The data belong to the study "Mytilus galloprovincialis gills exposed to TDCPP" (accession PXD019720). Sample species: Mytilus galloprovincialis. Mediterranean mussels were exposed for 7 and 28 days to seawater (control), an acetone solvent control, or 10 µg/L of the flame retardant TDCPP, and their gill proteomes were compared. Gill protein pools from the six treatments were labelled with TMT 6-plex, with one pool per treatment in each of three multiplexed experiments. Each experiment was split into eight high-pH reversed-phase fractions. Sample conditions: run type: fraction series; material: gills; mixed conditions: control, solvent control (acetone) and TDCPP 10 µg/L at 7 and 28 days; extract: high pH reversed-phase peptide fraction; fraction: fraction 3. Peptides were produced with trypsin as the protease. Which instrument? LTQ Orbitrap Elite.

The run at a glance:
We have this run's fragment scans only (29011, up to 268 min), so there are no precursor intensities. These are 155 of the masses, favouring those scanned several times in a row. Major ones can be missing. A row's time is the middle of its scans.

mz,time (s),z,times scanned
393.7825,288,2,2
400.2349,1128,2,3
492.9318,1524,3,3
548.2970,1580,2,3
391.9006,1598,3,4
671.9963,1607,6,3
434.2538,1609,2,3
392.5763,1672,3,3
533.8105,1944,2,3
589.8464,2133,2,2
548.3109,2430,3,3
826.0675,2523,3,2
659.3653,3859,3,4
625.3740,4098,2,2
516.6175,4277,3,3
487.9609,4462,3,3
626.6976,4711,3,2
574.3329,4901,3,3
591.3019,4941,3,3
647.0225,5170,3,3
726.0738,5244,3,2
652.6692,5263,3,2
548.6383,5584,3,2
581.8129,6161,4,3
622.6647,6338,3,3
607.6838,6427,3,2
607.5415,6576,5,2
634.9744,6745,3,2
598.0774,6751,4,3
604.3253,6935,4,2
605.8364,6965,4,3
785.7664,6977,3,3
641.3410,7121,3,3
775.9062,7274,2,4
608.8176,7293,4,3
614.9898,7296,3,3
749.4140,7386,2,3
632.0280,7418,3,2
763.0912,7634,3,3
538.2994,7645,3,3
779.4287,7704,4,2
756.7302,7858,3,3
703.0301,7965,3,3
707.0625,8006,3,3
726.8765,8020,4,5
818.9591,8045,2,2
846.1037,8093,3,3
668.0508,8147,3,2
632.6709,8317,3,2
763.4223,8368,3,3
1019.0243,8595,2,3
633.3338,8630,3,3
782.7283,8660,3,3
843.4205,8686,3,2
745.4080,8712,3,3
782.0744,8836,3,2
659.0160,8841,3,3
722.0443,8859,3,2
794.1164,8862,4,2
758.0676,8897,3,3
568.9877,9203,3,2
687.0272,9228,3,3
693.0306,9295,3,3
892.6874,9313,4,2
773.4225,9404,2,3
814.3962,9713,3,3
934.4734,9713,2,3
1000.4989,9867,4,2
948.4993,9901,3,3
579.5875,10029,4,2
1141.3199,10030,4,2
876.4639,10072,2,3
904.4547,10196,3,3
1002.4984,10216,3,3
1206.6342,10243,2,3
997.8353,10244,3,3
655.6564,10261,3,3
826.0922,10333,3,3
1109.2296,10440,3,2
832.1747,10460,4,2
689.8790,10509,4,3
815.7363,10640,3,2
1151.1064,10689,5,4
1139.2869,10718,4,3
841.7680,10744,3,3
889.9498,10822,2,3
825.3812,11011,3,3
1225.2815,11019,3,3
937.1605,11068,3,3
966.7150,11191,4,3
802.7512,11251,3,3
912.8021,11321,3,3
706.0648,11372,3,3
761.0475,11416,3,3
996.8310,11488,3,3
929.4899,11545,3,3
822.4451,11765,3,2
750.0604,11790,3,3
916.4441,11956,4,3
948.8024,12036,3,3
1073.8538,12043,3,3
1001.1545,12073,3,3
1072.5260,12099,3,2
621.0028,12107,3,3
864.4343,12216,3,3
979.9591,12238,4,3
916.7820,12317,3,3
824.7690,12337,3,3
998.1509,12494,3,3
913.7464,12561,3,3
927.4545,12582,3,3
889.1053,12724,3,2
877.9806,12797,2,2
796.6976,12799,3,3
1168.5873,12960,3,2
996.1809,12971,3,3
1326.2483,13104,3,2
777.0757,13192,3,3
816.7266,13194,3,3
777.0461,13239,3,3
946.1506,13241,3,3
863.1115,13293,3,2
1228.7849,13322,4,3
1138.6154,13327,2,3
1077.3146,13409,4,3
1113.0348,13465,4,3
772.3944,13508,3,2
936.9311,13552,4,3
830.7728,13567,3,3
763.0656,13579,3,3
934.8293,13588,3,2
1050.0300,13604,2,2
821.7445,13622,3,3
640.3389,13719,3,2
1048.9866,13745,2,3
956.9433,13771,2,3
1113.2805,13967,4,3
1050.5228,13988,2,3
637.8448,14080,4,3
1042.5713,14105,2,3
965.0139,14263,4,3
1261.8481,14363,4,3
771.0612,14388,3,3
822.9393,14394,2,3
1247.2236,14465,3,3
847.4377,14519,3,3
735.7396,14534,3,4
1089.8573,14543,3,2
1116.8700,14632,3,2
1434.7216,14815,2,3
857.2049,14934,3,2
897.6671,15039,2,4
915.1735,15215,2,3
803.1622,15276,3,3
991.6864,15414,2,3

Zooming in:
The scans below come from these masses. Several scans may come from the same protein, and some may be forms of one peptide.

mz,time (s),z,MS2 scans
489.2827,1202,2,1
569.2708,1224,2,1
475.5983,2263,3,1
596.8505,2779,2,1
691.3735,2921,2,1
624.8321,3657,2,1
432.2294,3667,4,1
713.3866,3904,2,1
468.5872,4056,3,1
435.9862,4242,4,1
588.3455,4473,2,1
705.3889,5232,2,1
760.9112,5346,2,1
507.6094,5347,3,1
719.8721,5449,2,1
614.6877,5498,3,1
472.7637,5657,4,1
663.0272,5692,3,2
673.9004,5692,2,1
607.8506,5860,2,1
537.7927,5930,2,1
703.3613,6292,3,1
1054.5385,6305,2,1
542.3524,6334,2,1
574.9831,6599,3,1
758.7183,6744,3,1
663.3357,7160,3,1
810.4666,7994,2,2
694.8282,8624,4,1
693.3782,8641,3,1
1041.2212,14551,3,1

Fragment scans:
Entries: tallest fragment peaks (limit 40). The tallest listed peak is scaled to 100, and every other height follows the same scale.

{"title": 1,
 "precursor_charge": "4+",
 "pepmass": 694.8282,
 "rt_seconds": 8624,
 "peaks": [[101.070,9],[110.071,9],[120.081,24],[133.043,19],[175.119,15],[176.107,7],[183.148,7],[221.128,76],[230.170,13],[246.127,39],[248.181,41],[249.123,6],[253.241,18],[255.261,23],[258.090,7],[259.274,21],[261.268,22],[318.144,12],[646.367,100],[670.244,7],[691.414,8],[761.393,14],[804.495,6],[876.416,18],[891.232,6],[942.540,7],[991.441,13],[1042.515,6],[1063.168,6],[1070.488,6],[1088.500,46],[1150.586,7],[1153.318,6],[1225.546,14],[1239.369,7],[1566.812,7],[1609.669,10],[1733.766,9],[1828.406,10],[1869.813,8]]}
Peptide: (tmt)-TFC(cam)LPC(cam)DEVSIHPDDDPINFR
Reliability: 90%
Not ruled out: none
From: Tumor necrosis factor ligand superfamily member 10 (MGAL_10B073140, A0A8B6DWZ2)
Fragment annotation: 175.119 (y1); 646.367 (y5); 761.393 (y6); 876.416 (y7); 991.441 (y8); 1088.500 (y9); 1225.546 (y10); 1070.488 (y9-H2O); 110.071 (imm H); 120.081 (imm F); 133.043 (imm C(cam)); 230.170 (cleaved tag)

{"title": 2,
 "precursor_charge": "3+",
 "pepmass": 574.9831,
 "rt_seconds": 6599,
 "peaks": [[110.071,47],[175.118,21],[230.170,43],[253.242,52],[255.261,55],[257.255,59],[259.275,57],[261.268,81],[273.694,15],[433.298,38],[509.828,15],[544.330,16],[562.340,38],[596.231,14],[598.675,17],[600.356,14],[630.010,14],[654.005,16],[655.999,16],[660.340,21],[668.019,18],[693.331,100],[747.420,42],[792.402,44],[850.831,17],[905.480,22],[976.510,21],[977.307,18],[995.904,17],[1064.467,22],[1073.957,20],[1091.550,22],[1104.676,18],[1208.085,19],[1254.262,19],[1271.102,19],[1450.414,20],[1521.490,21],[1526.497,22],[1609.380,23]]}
Peptide: HVGDLGNVLANAEGK(tmt)
Reliability: 90%
Not ruled out: none
From: a variant or close relative of superoxide dismutase (MGAL_10B067307, A0A8B6HN15)
Fragment annotation: 433.298 (y2); 562.340 (y3); 747.420 (y5); 693.331 (b7); 792.402 (b8); 905.480 (b9); 544.330 (y3-H2O); 110.071 (imm H); 230.170 (cleaved tag)

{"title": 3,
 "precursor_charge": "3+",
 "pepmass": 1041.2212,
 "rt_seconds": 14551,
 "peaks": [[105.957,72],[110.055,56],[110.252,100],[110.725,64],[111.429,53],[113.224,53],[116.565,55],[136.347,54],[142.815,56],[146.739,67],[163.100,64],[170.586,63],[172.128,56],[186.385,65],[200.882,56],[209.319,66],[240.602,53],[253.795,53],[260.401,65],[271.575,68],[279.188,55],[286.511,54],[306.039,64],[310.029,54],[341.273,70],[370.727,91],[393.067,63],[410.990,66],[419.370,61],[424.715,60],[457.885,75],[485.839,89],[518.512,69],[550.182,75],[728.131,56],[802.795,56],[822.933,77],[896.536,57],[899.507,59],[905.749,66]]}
Peptide: none found

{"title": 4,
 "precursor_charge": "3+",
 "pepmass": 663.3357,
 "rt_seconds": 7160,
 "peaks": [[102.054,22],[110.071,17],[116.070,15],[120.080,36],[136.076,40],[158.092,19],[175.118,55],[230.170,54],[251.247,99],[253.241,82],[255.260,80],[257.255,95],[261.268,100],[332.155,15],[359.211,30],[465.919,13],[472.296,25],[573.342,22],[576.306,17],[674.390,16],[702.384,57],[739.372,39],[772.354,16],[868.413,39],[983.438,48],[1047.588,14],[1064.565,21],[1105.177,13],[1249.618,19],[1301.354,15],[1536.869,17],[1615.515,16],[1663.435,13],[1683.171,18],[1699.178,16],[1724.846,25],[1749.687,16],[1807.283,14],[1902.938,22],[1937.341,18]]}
Peptide: (tmt)-ELTEFRDEYLNSSR
Reliability: 99%
Not ruled out: none
From: Caspase 7 (MGAL_10B076107, A0A8B6EQN3)
Fragment annotation: 175.118 (y1); 576.306 (y5); 739.372 (y6); 868.413 (y7); 983.438 (y8); 359.211 (b1); 472.296 (b2); 573.342 (b3); 702.384 (b4); 1249.618 (b8); 158.092 (y1-NH3); 332.155 (y3-NH3); 674.390 (a4); 102.054 (imm E); 120.080 (imm F); 136.076 (imm Y); 230.170 (cleaved tag)

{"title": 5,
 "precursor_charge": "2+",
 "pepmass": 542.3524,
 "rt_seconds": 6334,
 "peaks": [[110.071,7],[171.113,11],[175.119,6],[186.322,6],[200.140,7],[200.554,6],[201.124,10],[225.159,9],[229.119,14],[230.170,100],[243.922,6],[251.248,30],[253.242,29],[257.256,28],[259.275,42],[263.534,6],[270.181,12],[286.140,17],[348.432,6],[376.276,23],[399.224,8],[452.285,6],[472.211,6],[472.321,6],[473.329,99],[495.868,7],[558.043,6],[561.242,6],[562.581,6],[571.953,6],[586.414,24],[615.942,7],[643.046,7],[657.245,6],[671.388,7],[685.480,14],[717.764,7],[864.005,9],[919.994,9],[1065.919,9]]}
Peptide: IGVEVLPK(tmt)
Reliability: 99%
Not ruled out: none
From: Adenosylhomocysteinase (MGAL_10B091492, A0A8B6DSL8)
Fragment annotation: 376.276 (y1); 473.329 (y2); 586.414 (y3); 685.480 (y4); 171.113 (b2); 270.181 (b3); 399.224 (b4); 286.140 (internal-GVE); 230.170 (cleaved tag)

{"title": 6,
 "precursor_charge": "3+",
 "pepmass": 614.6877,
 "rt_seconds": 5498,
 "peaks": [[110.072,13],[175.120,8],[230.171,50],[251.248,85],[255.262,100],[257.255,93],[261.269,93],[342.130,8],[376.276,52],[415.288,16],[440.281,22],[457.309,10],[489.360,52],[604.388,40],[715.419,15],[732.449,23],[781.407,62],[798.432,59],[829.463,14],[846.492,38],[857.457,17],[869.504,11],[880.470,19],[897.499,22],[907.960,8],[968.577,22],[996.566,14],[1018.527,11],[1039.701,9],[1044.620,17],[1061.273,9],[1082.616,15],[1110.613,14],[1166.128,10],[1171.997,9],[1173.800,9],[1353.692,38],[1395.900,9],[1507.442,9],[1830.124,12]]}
Peptide: (tmt)-ARPEDVVNQDLK(tmt)
Reliability: 99%
Not ruled out: none
From: Parvin (MGAL_10B016136, A0A8B6E2B2)
Fragment annotation: 376.276 (y1); 489.360 (y2); 604.388 (y3); 732.449 (y4); 846.492 (y5); 1044.620 (y7); 457.309 (b2); 798.432 (b5); 897.499 (b6); 996.566 (b7); 1110.613 (b8); 1353.692 (b10); 715.419 (y4-NH3); 829.463 (y5-NH3); 440.281 (b2-NH3); 781.407 (b5-NH3); 880.470 (b6-NH3); 869.504 (a6); 968.577 (a7); 1082.616 (a8); 342.130 (internal-PED); 230.171 (cleaved tag)

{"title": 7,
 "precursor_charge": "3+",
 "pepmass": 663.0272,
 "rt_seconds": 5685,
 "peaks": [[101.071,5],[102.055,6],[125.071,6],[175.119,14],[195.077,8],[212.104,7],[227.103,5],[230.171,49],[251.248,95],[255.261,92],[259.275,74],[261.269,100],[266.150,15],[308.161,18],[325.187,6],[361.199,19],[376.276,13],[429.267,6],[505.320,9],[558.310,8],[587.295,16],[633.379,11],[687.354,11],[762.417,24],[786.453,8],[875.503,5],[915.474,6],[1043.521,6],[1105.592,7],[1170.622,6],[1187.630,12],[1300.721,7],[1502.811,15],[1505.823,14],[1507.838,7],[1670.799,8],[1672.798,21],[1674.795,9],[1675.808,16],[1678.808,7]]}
Peptide: (tmt)-AQEELNEK(tmt)PEWR
Reliability: 90%
Not ruled out: none
From: CRAL-TRIO domain-containing protein (MGAL_10B059998, A0A8B6CI64)
Fragment annotation: 175.119 (y1); 361.199 (y2); 587.295 (y4); 1187.630 (y7); 1300.721 (y8); 429.267 (b2); 558.310 (b3); 687.354 (b4); 1043.521 (b7); 1170.622 (y7-NH3); 101.071 (imm Q); 102.055 (imm E); 230.171 (cleaved tag)

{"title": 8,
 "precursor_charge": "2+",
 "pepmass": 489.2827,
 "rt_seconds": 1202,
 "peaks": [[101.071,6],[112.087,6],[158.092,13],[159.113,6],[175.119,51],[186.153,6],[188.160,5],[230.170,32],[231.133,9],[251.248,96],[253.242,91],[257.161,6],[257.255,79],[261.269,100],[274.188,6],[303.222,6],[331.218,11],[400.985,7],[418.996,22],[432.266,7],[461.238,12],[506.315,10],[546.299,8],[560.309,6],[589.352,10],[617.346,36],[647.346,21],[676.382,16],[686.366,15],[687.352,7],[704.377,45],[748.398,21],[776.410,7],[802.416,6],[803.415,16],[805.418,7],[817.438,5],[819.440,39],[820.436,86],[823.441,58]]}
Peptide: (tmt)-TTGQSVR
Reliability: 70%
Not ruled out: none
From: T-complex protein 1 subunit alpha (MGAL_10B085441, A0A8B6DIG2), if the peptide is right
Fragment annotation: 175.119 (y1); 274.188 (y2); 546.299 (y5); 647.346 (y6); 331.218 (b1); 432.266 (b2); 617.346 (b4); 704.377 (b5); 158.092 (y1-NH3); 257.161 (y2-NH3); 686.366 (b5-H2O); 687.352 (b5-NH3); 303.222 (a1); 589.352 (a4); 676.382 (a5); 101.071 (imm Q); 112.087 (imm R-NH3); 230.170 (cleaved tag)

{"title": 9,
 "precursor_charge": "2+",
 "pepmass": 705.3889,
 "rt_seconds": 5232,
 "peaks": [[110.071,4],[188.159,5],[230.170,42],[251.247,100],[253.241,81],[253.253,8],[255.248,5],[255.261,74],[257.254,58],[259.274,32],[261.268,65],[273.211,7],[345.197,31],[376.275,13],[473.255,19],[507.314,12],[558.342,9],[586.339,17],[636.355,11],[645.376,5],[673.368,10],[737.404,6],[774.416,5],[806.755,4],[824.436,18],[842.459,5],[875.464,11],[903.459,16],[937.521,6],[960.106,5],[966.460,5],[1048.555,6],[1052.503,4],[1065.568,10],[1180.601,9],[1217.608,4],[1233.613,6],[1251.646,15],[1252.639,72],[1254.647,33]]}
Peptide: (tmt)-DQLSTEMK(tmt)
Reliability: 99%
Not ruled out: none
From: Rootletin (MGAL_10B045041, A0A8B6DSH5)
Fragment annotation: 376.275 (y1); 507.314 (y2); 636.355 (y3); 737.404 (y4); 824.436 (y5); 937.521 (y6); 1065.568 (y7); 345.197 (b1); 473.255 (b2); 586.339 (b3); 673.368 (b4); 774.416 (b5); 903.459 (b6); 1048.555 (y7-NH3); 558.342 (a3); 645.376 (a4); 875.464 (a6); 230.170 (cleaved tag)

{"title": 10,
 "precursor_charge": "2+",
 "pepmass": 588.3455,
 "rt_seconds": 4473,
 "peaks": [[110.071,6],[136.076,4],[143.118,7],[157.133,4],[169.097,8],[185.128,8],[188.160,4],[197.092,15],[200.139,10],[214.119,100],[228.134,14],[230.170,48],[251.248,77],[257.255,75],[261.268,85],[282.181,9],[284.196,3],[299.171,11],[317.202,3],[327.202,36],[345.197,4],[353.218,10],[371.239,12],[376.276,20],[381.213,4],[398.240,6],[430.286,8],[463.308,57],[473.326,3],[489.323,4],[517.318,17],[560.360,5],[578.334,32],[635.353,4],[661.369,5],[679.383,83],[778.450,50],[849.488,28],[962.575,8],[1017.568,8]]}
Peptide: VNLAVTDSK(tmt)
Reliability: 99%
Not ruled out: none
From: p24 family protein delta-1 (MGAL_10B083704, A0A8B6EG22)
Fragment annotation: 376.276 (y1); 463.308 (y2); 578.334 (y3); 679.383 (y4); 778.450 (y5); 849.488 (y6); 962.575 (y7); 214.119 (b2); 327.202 (b3); 398.240 (b4); 661.369 (y4-H2O); 197.092 (b2-NH3); 381.213 (b4-NH3); 157.133 (internal-LA-CO); 185.128 (internal-LA); 200.139 (internal-NL-CO); 228.134 (internal-NL); 284.196 (internal-LAV); 299.171 (internal-NLA); 230.170 (cleaved tag)

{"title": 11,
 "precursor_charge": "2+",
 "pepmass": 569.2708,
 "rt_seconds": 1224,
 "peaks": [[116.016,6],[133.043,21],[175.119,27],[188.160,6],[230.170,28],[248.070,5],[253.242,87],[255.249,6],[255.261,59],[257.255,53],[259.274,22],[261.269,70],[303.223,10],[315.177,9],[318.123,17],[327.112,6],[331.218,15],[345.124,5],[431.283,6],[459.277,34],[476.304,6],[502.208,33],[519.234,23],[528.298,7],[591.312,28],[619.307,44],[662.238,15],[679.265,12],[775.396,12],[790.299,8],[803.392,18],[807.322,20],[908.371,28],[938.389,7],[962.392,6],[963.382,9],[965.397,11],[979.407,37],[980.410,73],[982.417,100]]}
Peptide: (tmt)-TQC(cam)PSC(cam)R
Reliability: 99%
Not ruled out: none
From: Lipopolysaccharide-induced TNF factor 6 (W5XM11)
Fragment annotation: 175.119 (y1); 519.234 (y4); 679.265 (y5); 807.322 (y6); 331.218 (b1); 459.277 (b2); 619.307 (b3); 803.392 (b5); 318.123 (y2-NH3); 502.208 (y4-NH3); 662.238 (y5-NH3); 790.299 (y6-NH3); 303.223 (a1); 431.283 (a2); 591.312 (a3); 775.396 (a5); 327.112 (internal-C(cam)PS-H2O); 345.124 (internal-C(cam)PS); 133.043 (imm C(cam)); 230.170 (cleaved tag)

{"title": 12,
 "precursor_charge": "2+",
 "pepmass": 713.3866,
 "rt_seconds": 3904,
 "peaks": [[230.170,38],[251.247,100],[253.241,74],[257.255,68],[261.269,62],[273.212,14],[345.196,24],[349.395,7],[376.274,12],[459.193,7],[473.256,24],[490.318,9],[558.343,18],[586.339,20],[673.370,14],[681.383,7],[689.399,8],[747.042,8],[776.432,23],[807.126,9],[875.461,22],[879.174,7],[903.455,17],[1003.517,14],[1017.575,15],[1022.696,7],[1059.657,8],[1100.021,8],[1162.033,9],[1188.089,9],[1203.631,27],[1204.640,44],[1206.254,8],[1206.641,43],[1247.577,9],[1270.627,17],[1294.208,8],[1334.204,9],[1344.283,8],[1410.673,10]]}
Relative to scan 9, this peptide measures about 16.00 Da heavier. Shared peaks include that scan's b1, b2, b3, b4, b6 and y1.
Peptide: (tmt)-DQLSTEM(ox)K(tmt)
Reliability: 99%
Not ruled out: none
From: Rootletin (MGAL_10B045041, A0A8B6DSH5)
Fragment annotation: 376.274 (y1); 345.196 (b1); 473.256 (b2); 586.339 (b3); 673.370 (b4); 903.455 (b6); 689.399 (y4-CH4SO); 776.432 (y5-CH4SO); 1017.575 (y7-CH4SO); 558.343 (a3); 875.461 (a6); 681.383 (p-CH4SO^2); 230.170 (cleaved tag)

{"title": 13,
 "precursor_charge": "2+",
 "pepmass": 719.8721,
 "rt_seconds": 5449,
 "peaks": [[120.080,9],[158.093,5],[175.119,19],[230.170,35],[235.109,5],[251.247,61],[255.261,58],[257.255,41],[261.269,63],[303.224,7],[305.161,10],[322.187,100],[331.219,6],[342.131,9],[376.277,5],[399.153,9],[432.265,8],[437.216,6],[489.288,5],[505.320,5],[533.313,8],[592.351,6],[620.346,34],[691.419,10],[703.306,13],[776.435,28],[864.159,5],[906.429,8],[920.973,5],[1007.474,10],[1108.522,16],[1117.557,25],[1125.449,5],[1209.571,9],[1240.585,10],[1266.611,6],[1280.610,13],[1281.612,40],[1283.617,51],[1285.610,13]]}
Peptide: (tmt)-TTTSVGPEDFR
Reliability: 99%
Not ruled out: none
From: TEPP protein (MGAL_10B057165, A0A8B6EWV8)
Fragment annotation: 175.119 (y1); 322.187 (y2); 437.216 (y3); 906.429 (y8); 1007.474 (y9); 1108.522 (y10); 331.219 (b1); 432.265 (b2); 533.313 (b3); 620.346 (b4); 776.435 (b6); 1117.557 (b9); 158.093 (y1-NH3); 305.161 (y2-NH3); 703.306 (y6-NH3); 303.224 (a1); 505.320 (a3); 592.351 (a4); 342.131 (internal-PED); 399.153 (internal-GPED); 120.080 (imm F); 230.170 (cleaved tag)

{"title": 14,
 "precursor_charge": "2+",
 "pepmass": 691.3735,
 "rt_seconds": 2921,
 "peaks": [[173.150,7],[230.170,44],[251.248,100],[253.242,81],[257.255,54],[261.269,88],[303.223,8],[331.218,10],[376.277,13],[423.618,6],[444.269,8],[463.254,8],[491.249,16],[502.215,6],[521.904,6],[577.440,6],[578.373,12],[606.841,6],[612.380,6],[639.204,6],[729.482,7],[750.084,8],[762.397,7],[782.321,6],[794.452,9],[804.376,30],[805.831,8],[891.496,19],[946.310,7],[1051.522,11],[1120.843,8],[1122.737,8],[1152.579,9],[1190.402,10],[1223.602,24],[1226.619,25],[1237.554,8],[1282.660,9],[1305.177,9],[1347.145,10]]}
Peptide: (tmt)-TC(cam)PTDTTK(tmt)
Reliability: 98%
Not ruled out: none
From: Uncharacterized protein (MGAL_10B031612, A0A8B6EJW0)
Fragment annotation: 376.277 (y1); 578.373 (y3); 794.452 (y5); 891.496 (y6); 1051.522 (y7); 331.218 (b1); 491.249 (b2); 804.376 (b5); 303.223 (a1); 463.254 (a2); 230.170 (cleaved tag)

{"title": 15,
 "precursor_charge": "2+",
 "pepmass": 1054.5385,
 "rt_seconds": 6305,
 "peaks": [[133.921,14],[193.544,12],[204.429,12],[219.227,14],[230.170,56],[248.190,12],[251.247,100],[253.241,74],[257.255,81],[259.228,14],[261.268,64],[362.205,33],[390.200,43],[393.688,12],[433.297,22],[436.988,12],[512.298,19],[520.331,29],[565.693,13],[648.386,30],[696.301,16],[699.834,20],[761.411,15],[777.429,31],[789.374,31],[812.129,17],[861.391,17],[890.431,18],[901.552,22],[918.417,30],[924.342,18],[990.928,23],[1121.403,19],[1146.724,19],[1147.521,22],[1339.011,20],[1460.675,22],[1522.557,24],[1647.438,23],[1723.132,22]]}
Peptide: (tmt)-C(cam)IGGGDETQALEQSGK(tmt)
Reliability: 99%
Not ruled out: none
From: Glutaredoxin 3 (MGAL_10B007503, A0A8B6F9G8)
Fragment annotation: 433.297 (y2); 520.331 (y3); 648.386 (y4); 777.429 (y5); 390.200 (b1); 789.374 (b6); 918.417 (b7); 1147.521 (b9); 1460.675 (b12); 362.205 (a1); 230.170 (cleaved tag)

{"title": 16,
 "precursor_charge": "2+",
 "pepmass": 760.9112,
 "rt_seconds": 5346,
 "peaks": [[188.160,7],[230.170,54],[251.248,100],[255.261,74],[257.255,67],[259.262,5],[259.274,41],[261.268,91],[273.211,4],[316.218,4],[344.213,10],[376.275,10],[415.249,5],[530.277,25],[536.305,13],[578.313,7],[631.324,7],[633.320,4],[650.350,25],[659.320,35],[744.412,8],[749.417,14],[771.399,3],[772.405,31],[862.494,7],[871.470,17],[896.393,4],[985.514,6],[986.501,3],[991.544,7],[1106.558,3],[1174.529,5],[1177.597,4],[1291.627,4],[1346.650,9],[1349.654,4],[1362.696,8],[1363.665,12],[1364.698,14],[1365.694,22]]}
Peptide: (tmt)-NADELVNC(cam)K(tmt)
Reliability: 99%
Not ruled out: none
From: T-complex protein 1 subunit alpha (MGAL_10B085441, A0A8B6DIG2)
Fragment annotation: 376.275 (y1); 536.305 (y2); 650.350 (y3); 749.417 (y4); 862.494 (y5); 991.544 (y6); 1177.597 (y8); 344.213 (b1); 415.249 (b2); 530.277 (b3); 659.320 (b4); 772.405 (b5); 871.470 (b6); 985.514 (b7); 633.320 (y3-NH3); 316.218 (a1); 631.324 (a4); 744.412 (a5); 230.170 (cleaved tag)

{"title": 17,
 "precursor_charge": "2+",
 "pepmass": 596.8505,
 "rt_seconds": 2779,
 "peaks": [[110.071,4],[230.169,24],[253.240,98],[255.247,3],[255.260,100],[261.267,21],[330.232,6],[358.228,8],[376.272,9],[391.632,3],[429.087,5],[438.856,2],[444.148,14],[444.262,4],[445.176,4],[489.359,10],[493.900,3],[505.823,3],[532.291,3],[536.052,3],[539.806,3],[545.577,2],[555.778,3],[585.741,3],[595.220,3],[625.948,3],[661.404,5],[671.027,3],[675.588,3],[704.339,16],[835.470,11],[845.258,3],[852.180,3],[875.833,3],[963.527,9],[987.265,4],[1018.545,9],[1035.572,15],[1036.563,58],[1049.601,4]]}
Peptide: unidentified

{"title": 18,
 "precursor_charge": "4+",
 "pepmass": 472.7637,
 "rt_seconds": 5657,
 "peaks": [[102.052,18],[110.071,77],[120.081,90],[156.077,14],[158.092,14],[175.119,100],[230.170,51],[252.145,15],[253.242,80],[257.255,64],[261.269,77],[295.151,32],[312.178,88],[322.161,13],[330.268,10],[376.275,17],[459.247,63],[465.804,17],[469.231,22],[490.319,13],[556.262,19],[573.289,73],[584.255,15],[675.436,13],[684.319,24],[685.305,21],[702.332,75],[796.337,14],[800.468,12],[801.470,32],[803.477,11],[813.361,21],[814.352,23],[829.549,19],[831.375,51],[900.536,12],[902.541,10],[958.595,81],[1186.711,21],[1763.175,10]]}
Peptide: (tmt)-K(tmt)LEEVEENFHR
Reliability: 98%
Not ruled out: none
From: Pyruvate carboxylase (MGAL_10B012216, A0A8B6G4A3)
Fragment annotation: 175.119 (y1); 312.178 (y2); 459.247 (y3); 573.289 (y4); 702.332 (y5); 831.375 (y6); 829.549 (b3); 958.595 (b4); 1186.711 (b6); 158.092 (y1-NH3); 295.151 (y2-NH3); 556.262 (y4-NH3); 684.319 (y5-H2O); 685.305 (y5-NH3); 813.361 (y6-H2O); 814.352 (y6-NH3); 110.071 (imm H); 120.081 (imm F); 230.170 (cleaved tag)

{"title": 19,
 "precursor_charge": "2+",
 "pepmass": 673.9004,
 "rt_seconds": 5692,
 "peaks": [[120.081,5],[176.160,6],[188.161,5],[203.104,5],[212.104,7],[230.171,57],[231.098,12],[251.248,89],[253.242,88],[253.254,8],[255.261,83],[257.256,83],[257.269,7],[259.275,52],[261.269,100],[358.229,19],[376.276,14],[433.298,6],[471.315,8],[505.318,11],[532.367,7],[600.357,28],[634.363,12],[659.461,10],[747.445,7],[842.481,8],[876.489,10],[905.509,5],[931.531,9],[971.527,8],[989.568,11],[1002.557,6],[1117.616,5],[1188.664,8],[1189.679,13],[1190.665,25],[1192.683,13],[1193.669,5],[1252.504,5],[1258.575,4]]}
Peptide: (tmt)-QIEIEEK(tmt)
Reliability: 99%
Not ruled out: none
From: Septin (MGAL_10B031471, A0A8B6ET38)
Fragment annotation: 376.276 (y1); 505.318 (y2); 634.363 (y3); 747.445 (y4); 876.489 (y5); 989.568 (y6); 358.229 (b1); 471.315 (b2); 600.357 (b3); 842.481 (b5); 971.527 (b6); 230.171 (cleaved tag)

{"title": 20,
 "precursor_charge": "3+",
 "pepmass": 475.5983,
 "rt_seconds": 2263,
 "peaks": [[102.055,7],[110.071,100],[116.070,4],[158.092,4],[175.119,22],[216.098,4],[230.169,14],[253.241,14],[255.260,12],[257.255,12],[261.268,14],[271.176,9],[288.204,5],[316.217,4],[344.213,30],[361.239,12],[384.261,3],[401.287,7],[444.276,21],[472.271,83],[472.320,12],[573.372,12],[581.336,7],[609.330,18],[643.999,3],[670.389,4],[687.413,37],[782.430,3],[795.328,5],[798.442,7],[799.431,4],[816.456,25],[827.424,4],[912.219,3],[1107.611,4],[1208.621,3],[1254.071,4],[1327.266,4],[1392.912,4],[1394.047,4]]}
Peptide: (tmt)-NQHENTALLR
Reliability: 99%
Not ruled out: none
From: Large ribosomal subunit protein eL33 (MGAL_10B075712, A0A8B6D618)
Fragment annotation: 175.119 (y1); 288.204 (y2); 401.287 (y3); 472.320 (y4); 573.372 (y5); 687.413 (y6); 816.456 (y7); 344.213 (b1); 472.271 (b2); 609.330 (b3); 158.092 (y1-NH3); 271.176 (y2-NH3); 384.261 (y3-NH3); 670.389 (y6-NH3); 798.442 (y7-H2O); 799.431 (y7-NH3); 316.217 (a1); 444.276 (a2); 581.336 (a3); 216.098 (internal-NT); 102.055 (imm E); 110.071 (imm H); 230.169 (cleaved tag)

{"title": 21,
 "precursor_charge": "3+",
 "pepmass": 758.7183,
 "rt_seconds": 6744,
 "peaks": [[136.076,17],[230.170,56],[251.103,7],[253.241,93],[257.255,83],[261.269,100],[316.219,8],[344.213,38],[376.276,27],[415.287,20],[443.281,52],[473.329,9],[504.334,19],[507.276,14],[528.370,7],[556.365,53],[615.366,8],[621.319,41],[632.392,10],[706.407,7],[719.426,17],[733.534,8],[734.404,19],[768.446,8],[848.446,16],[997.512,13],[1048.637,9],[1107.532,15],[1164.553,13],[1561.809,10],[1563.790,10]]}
Peptide: (tmt)-NYNLNSGDGIDYSQQK(tmt)
Reliability: 99%
Not ruled out: none
From: Uncharacterized protein (MGAL_10B018108, A0A8B6ES13)
Fragment annotation: 376.276 (y1); 504.334 (y2); 632.392 (y3); 719.426 (y4); 997.512 (y6); 344.213 (b1); 507.276 (b2); 621.319 (b3); 734.404 (b4); 848.446 (b5); 1107.532 (b8); 1164.553 (b9); 615.366 (y3-NH3); 316.219 (a1); 706.407 (a4); 136.076 (imm Y); 230.170 (cleaved tag)

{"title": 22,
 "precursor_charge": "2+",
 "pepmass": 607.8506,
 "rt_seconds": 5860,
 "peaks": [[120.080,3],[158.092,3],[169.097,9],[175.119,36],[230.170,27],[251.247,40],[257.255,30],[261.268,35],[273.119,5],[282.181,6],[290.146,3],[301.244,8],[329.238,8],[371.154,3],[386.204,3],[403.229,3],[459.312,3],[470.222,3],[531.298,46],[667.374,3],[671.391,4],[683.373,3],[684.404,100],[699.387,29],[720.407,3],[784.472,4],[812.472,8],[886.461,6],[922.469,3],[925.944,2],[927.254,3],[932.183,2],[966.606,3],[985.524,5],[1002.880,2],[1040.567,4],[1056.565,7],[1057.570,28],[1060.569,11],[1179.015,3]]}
Peptide: (tmt)-VSDPAILDR
Reliability: 99%
Not ruled out: none
From: a variant or close relative of Tumor necrosis factor ligand superfamily member 10 (MGAL_10B073140, A0A8B6DWZ2)
Fragment annotation: 175.119 (y1); 290.146 (y2); 403.229 (y3); 684.404 (y6); 886.461 (y8); 329.238 (b1); 531.298 (b3); 699.387 (b5); 812.472 (b6); 158.092 (y1-NH3); 273.119 (y2-NH3); 386.204 (y3-NH3); 667.374 (y6-NH3); 301.244 (a1); 671.391 (a5); 784.472 (a6); 169.097 (internal-PA); 282.181 (internal-PAI); 371.154 (internal-SDPA); 230.170 (cleaved tag)

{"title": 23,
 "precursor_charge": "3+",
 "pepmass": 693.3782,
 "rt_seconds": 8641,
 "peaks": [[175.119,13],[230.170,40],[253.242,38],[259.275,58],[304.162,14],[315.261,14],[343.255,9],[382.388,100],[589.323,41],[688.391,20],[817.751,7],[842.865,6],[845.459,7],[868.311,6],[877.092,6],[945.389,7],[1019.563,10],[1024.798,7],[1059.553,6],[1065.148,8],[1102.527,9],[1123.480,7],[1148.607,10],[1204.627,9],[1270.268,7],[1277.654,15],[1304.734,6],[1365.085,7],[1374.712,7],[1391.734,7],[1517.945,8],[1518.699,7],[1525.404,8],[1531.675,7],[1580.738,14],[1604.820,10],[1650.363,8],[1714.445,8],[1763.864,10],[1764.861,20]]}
Peptide: (tmt)-IMDVLEEGAK(tmt)TEER
Reliability: 99%
Not ruled out: none
From: Uncharacterized protein (MGAL_10B024051, A0A8B6H8Q8)
Fragment annotation: 175.119 (y1); 304.162 (y2); 1019.563 (y7); 1148.607 (y8); 1277.654 (y9); 1604.820 (y12); 343.255 (b1); 589.323 (b3); 688.391 (b4); 1059.553 (b7); 315.261 (a1); 230.170 (cleaved tag)

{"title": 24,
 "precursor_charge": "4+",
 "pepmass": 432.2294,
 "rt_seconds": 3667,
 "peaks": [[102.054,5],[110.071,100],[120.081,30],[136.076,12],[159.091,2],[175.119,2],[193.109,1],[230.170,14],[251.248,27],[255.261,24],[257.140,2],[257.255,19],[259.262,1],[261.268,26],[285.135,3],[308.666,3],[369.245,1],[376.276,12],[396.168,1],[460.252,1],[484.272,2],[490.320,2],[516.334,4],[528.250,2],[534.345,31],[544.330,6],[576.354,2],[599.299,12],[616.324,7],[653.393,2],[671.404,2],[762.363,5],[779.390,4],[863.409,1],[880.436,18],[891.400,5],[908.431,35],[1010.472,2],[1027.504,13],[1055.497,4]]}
Peptide: (tmt)-RDDYEFHTGK(tmt)
Reliability: 99%
Not ruled out: none
From: Leucyl aminopeptidase (MGAL_10B063438, A0A8B6EFR5)
Fragment annotation: 376.276 (y1); 534.345 (y3); 671.404 (y4); 616.324 (b3); 308.666 (b3^2); 779.390 (b4); 908.431 (b5); 1055.497 (b6); 528.250 (b6^2); 516.334 (y3-H2O); 653.393 (y4-H2O); 484.272 (b2-NH3); 599.299 (b3-NH3); 762.363 (b4-NH3); 891.400 (b5-NH3); 880.436 (a5); 1027.504 (a6); 257.140 (internal-FH-CO); 285.135 (internal-FH); 102.054 (imm E); 110.071 (imm H); 120.081 (imm F); 136.076 (imm Y); 230.170 (cleaved tag)

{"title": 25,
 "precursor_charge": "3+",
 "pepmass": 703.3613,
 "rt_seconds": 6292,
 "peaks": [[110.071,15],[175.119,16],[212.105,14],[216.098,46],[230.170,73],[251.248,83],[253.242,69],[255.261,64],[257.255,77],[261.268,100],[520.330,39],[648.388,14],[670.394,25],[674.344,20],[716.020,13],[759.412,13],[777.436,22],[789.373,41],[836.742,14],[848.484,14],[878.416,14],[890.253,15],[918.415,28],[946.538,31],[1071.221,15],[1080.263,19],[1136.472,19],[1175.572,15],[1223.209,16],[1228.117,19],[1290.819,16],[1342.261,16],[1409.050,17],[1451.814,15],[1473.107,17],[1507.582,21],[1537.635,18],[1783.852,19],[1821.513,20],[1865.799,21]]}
The same neutral mass as scan 15, in a different charge state and at about the same time. Recurring here: scan 15's b6, b7, y3, y4 and y5.
Peptide: (tmt)-C(cam)IGGGDETQALEQSGK(tmt)
Reliability: 90%
Not ruled out: none
From: Glutaredoxin 3 (MGAL_10B007503, A0A8B6F9G8)
Fragment annotation: 520.330 (y3); 648.388 (y4); 777.436 (y5); 674.344 (b5); 789.373 (b6); 918.415 (b7); 759.412 (y5-H2O); 230.170 (cleaved tag)

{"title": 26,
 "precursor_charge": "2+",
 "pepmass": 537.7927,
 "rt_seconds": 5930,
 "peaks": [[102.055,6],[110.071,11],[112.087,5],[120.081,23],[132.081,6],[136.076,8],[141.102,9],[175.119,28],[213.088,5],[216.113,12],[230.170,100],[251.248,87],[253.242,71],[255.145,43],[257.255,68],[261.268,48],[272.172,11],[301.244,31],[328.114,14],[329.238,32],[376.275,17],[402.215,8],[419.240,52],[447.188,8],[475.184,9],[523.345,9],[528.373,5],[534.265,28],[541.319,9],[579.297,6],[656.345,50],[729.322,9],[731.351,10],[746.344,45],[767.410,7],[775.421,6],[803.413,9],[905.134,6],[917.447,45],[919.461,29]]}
Peptide: (tmt)-VPDDFPR
Reliability: 98%
Not ruled out: none
From: Uncharacterized protein (MGAL_10B089317, A0A8B6GUJ5)
Fragment annotation: 175.119 (y1); 272.172 (y2); 419.240 (y3); 534.265 (y4); 746.344 (y6); 329.238 (b1); 541.319 (b3); 656.345 (b4); 803.413 (b5); 255.145 (y2-NH3); 402.215 (y3-NH3); 729.322 (y6-NH3); 301.244 (a1); 775.421 (a5); 328.114 (internal-PDD); 475.184 (internal-PDDF); 112.087 (imm R-NH3); 120.081 (imm F); 230.170 (cleaved tag)

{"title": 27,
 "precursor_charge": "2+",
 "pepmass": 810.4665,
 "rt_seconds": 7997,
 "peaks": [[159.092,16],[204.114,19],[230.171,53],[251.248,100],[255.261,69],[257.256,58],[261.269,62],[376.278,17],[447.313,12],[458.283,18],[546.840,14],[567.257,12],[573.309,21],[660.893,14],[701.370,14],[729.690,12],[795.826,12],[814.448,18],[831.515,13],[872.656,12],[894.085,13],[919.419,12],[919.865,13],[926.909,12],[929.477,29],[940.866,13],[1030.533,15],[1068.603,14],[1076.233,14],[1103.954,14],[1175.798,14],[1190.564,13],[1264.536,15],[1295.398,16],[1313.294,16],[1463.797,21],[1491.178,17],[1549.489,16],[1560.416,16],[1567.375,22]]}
Peptide: (tmt)-LDDQIDTLTK(tmt)
Reliability: 99%
Not ruled out: none
From: EF-hand domain-containing protein (MGAL_10B079680, A0A8B6CJY1)
Fragment annotation: 376.278 (y1); 458.283 (b2); 573.309 (b3); 701.370 (b4); 814.448 (b5); 929.477 (b6); 1030.533 (b7); 230.171 (cleaved tag)

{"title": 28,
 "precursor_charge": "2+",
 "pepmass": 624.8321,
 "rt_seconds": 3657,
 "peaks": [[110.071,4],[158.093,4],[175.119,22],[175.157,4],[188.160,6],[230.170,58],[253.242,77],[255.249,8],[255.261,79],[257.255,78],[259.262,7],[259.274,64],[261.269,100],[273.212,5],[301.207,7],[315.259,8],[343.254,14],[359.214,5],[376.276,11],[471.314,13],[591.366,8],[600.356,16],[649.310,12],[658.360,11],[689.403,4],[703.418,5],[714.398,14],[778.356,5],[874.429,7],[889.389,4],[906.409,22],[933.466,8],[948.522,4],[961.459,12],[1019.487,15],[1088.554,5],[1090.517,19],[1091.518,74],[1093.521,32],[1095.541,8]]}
Peptide: (tmt)-LQENC(cam)SIR
Reliability: 99%
Not ruled out: none
From: Galectin domain-containing protein (MGAL_10B059575, A0A8B6H8S0)
Fragment annotation: 175.119 (y1); 649.310 (y5); 778.356 (y6); 906.409 (y7); 343.254 (b1); 471.314 (b2); 600.356 (b3); 714.398 (b4); 874.429 (b5); 961.459 (b6); 158.093 (y1-NH3); 889.389 (y7-NH3); 315.259 (a1); 933.466 (a6); 230.170 (cleaved tag)

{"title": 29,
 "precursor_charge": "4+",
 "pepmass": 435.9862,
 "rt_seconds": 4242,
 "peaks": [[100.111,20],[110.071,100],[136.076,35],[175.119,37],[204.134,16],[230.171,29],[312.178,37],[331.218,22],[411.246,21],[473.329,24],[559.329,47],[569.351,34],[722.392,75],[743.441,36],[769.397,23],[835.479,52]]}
Peptide: (tmt)-TVEYLHSN(deam)GVVHR
Reliability: 90%
Not ruled out: none
From: Ribosomal protein S6 kinase (MGAL_10B027742, A0A8B6C8G8)
Fragment annotation: 175.119 (y1); 312.178 (y2); 411.246 (y3); 769.397 (y7); 331.218 (b1); 559.329 (b3); 722.392 (b4); 835.479 (b5); 110.071 (imm H); 136.076 (imm Y); 230.171 (cleaved tag)

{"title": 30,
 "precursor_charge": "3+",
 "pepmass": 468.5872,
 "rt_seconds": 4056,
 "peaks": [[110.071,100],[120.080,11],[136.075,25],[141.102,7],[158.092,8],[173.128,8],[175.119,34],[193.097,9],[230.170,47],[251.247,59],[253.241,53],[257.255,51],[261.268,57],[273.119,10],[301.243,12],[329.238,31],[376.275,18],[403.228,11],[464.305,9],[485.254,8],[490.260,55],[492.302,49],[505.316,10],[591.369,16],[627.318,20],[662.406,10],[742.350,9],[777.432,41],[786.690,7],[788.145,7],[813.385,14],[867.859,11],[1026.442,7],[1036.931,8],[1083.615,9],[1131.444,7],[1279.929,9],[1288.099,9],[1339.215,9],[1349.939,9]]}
Peptide: (tmt)-VYVADHSIDR
Reliability: 99%
Not ruled out: none
From: Enoyl reductase (ER) domain-containing protein (MGAL_10B032861, A0A8B6GV50)
Fragment annotation: 175.119 (y1); 403.228 (y3); 490.260 (y4); 627.318 (y5); 742.350 (y6); 813.385 (y7); 329.238 (b1); 492.302 (b2); 591.369 (b3); 662.406 (b4); 777.432 (b5); 158.092 (y1-NH3); 273.119 (y2-NH3); 301.243 (a1); 464.305 (a2); 110.071 (imm H); 136.075 (imm Y); 230.170 (cleaved tag)

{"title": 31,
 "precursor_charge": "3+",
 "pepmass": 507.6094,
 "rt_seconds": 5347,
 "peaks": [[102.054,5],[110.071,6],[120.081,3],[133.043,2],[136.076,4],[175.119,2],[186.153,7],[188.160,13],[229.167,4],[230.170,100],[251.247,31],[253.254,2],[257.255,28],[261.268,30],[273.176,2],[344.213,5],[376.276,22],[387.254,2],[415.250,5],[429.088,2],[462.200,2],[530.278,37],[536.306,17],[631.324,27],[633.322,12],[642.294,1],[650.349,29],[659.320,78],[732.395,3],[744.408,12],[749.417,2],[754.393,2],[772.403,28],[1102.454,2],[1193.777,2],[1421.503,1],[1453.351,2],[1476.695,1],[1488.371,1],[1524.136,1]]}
Same neutral mass as scan 16, at another charge and at about the same time. Shared peaks include scan 16's b2, b3, b4, b5, y1, y2, y3 and y4.
Peptide: (tmt)-NADELVNC(cam)K(tmt)
Reliability: 99%
Not ruled out: none
From: T-complex protein 1 subunit alpha (MGAL_10B085441, A0A8B6DIG2)
Fragment annotation: 376.276 (y1); 536.306 (y2); 650.349 (y3); 749.417 (y4); 344.213 (b1); 415.250 (b2); 530.278 (b3); 659.320 (b4); 772.403 (b5); 633.322 (y3-NH3); 732.395 (y4-NH3); 642.294 (b4-NH3); 754.393 (b5-H2O); 387.254 (a2); 631.324 (a4); 744.408 (a5); 102.054 (imm E); 133.043 (imm C(cam)); 230.170 (cleaved tag)

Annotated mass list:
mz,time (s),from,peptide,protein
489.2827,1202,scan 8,(tmt)-TTGQSVR (uncertain),"T-complex protein 1 subunit alpha (A0A8B6DIG2), if the peptide is right"
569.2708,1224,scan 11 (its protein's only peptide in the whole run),(tmt)-TQC(cam)PSC(cam)R,Lipopolysaccharide-induced TNF factor 6 (W5XM11) (rests on one peptide)
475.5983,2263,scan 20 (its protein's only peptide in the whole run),(tmt)-NQHENTALLR,Large ribosomal subunit protein eL33 (A0A8B6D618) (rests on one peptide)
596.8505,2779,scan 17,no label,-
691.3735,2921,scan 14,(tmt)-TC(cam)PTDTTK(tmt),Uncharacterized protein (A0A8B6EJW0)
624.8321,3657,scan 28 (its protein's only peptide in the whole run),(tmt)-LQENC(cam)SIR,Galectin domain-containing protein (A0A8B6H8S0) (rests on one peptide)
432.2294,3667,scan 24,(tmt)-RDDYEFHTGK(tmt),Leucyl aminopeptidase (A0A8B6EFR5)
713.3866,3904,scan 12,(tmt)-DQLSTEM(ox)K(tmt),Rootletin (A0A8B6DSH5)
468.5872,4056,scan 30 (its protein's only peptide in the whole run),(tmt)-VYVADHSIDR,Enoyl reductase (ER) domain-containing protein (A0A8B6GV50) (rests on one peptide)
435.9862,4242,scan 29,(tmt)-TVEYLHSN(deam)GVVHR,Ribosomal protein S6 kinase (A0A8B6C8G8)
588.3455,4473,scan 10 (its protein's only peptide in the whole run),VNLAVTDSK(tmt),p24 family protein delta-1 (A0A8B6EG22) (rests on one peptide)
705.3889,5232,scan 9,(tmt)-DQLSTEMK(tmt),Rootletin (A0A8B6DSH5)
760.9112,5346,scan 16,(tmt)-NADELVNC(cam)K(tmt),T-complex protein 1 subunit alpha (A0A8B6DIG2)
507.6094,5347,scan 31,(tmt)-NADELVNC(cam)K(tmt),T-complex protein 1 subunit alpha (A0A8B6DIG2)
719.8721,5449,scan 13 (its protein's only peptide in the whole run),(tmt)-TTTSVGPEDFR,TEPP protein (A0A8B6EWV8) (rests on one peptide)
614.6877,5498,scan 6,(tmt)-ARPEDVVNQDLK(tmt),Parvin (A0A8B6E2B2)
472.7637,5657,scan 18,(tmt)-K(tmt)LEEVEENFHR,Pyruvate carboxylase (A0A8B6G4A3)
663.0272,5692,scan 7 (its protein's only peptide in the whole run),(tmt)-AQEELNEK(tmt)PEWR,CRAL-TRIO domain-containing protein (A0A8B6CI64) (rests on one peptide)
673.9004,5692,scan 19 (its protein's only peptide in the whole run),(tmt)-QIEIEEK(tmt),Septin (A0A8B6ET38) (rests on one peptide)
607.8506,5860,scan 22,(tmt)-VSDPAILDR,a variant or close relative of Tumor necrosis factor ligand superfamily member 10 (A0A8B6DWZ2)
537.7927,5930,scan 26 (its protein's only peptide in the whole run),(tmt)-VPDDFPR,Uncharacterized protein (A0A8B6GUJ5) (rests on one peptide)
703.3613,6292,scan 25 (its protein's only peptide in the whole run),(tmt)-C(cam)IGGGDETQALEQSGK(tmt),Glutaredoxin 3 (A0A8B6F9G8) (rests on one peptide)
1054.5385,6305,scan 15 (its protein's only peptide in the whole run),(tmt)-C(cam)IGGGDETQALEQSGK(tmt),Glutaredoxin 3 (A0A8B6F9G8) (rests on one peptide)
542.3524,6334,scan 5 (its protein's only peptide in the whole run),IGVEVLPK(tmt),Adenosylhomocysteinase (A0A8B6DSL8) (rests on one peptide)
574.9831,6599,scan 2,HVGDLGNVLANAEGK(tmt),a variant or close relative of superoxide dismutase (A0A8B6HN15)
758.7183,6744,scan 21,(tmt)-NYNLNSGDGIDYSQQK(tmt),Uncharacterized protein (A0A8B6ES13)
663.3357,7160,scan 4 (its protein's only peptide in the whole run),(tmt)-ELTEFRDEYLNSSR,Caspase 7 (A0A8B6EQN3) (rests on one peptide)
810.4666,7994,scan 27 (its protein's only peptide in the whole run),(tmt)-LDDQIDTLTK(tmt),EF-hand domain-containing protein (A0A8B6CJY1) (rests on one peptide)
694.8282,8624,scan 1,(tmt)-TFC(cam)LPC(cam)DEVSIHPDDDPINFR,Tumor necrosis factor ligand superfamily member 10 (A0A8B6DWZ2)
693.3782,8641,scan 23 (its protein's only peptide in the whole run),(tmt)-IMDVLEEGAK(tmt)TEER,Uncharacterized protein (A0A8B6H8Q8) (rests on one peptide)
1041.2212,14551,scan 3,no label,-

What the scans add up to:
- Scans 1 and 22: 2 peptides of Tumor necrosis factor ligand superfamily member 10 (MGAL_10B073140, A0A8B6DWZ2) or of its close relatives.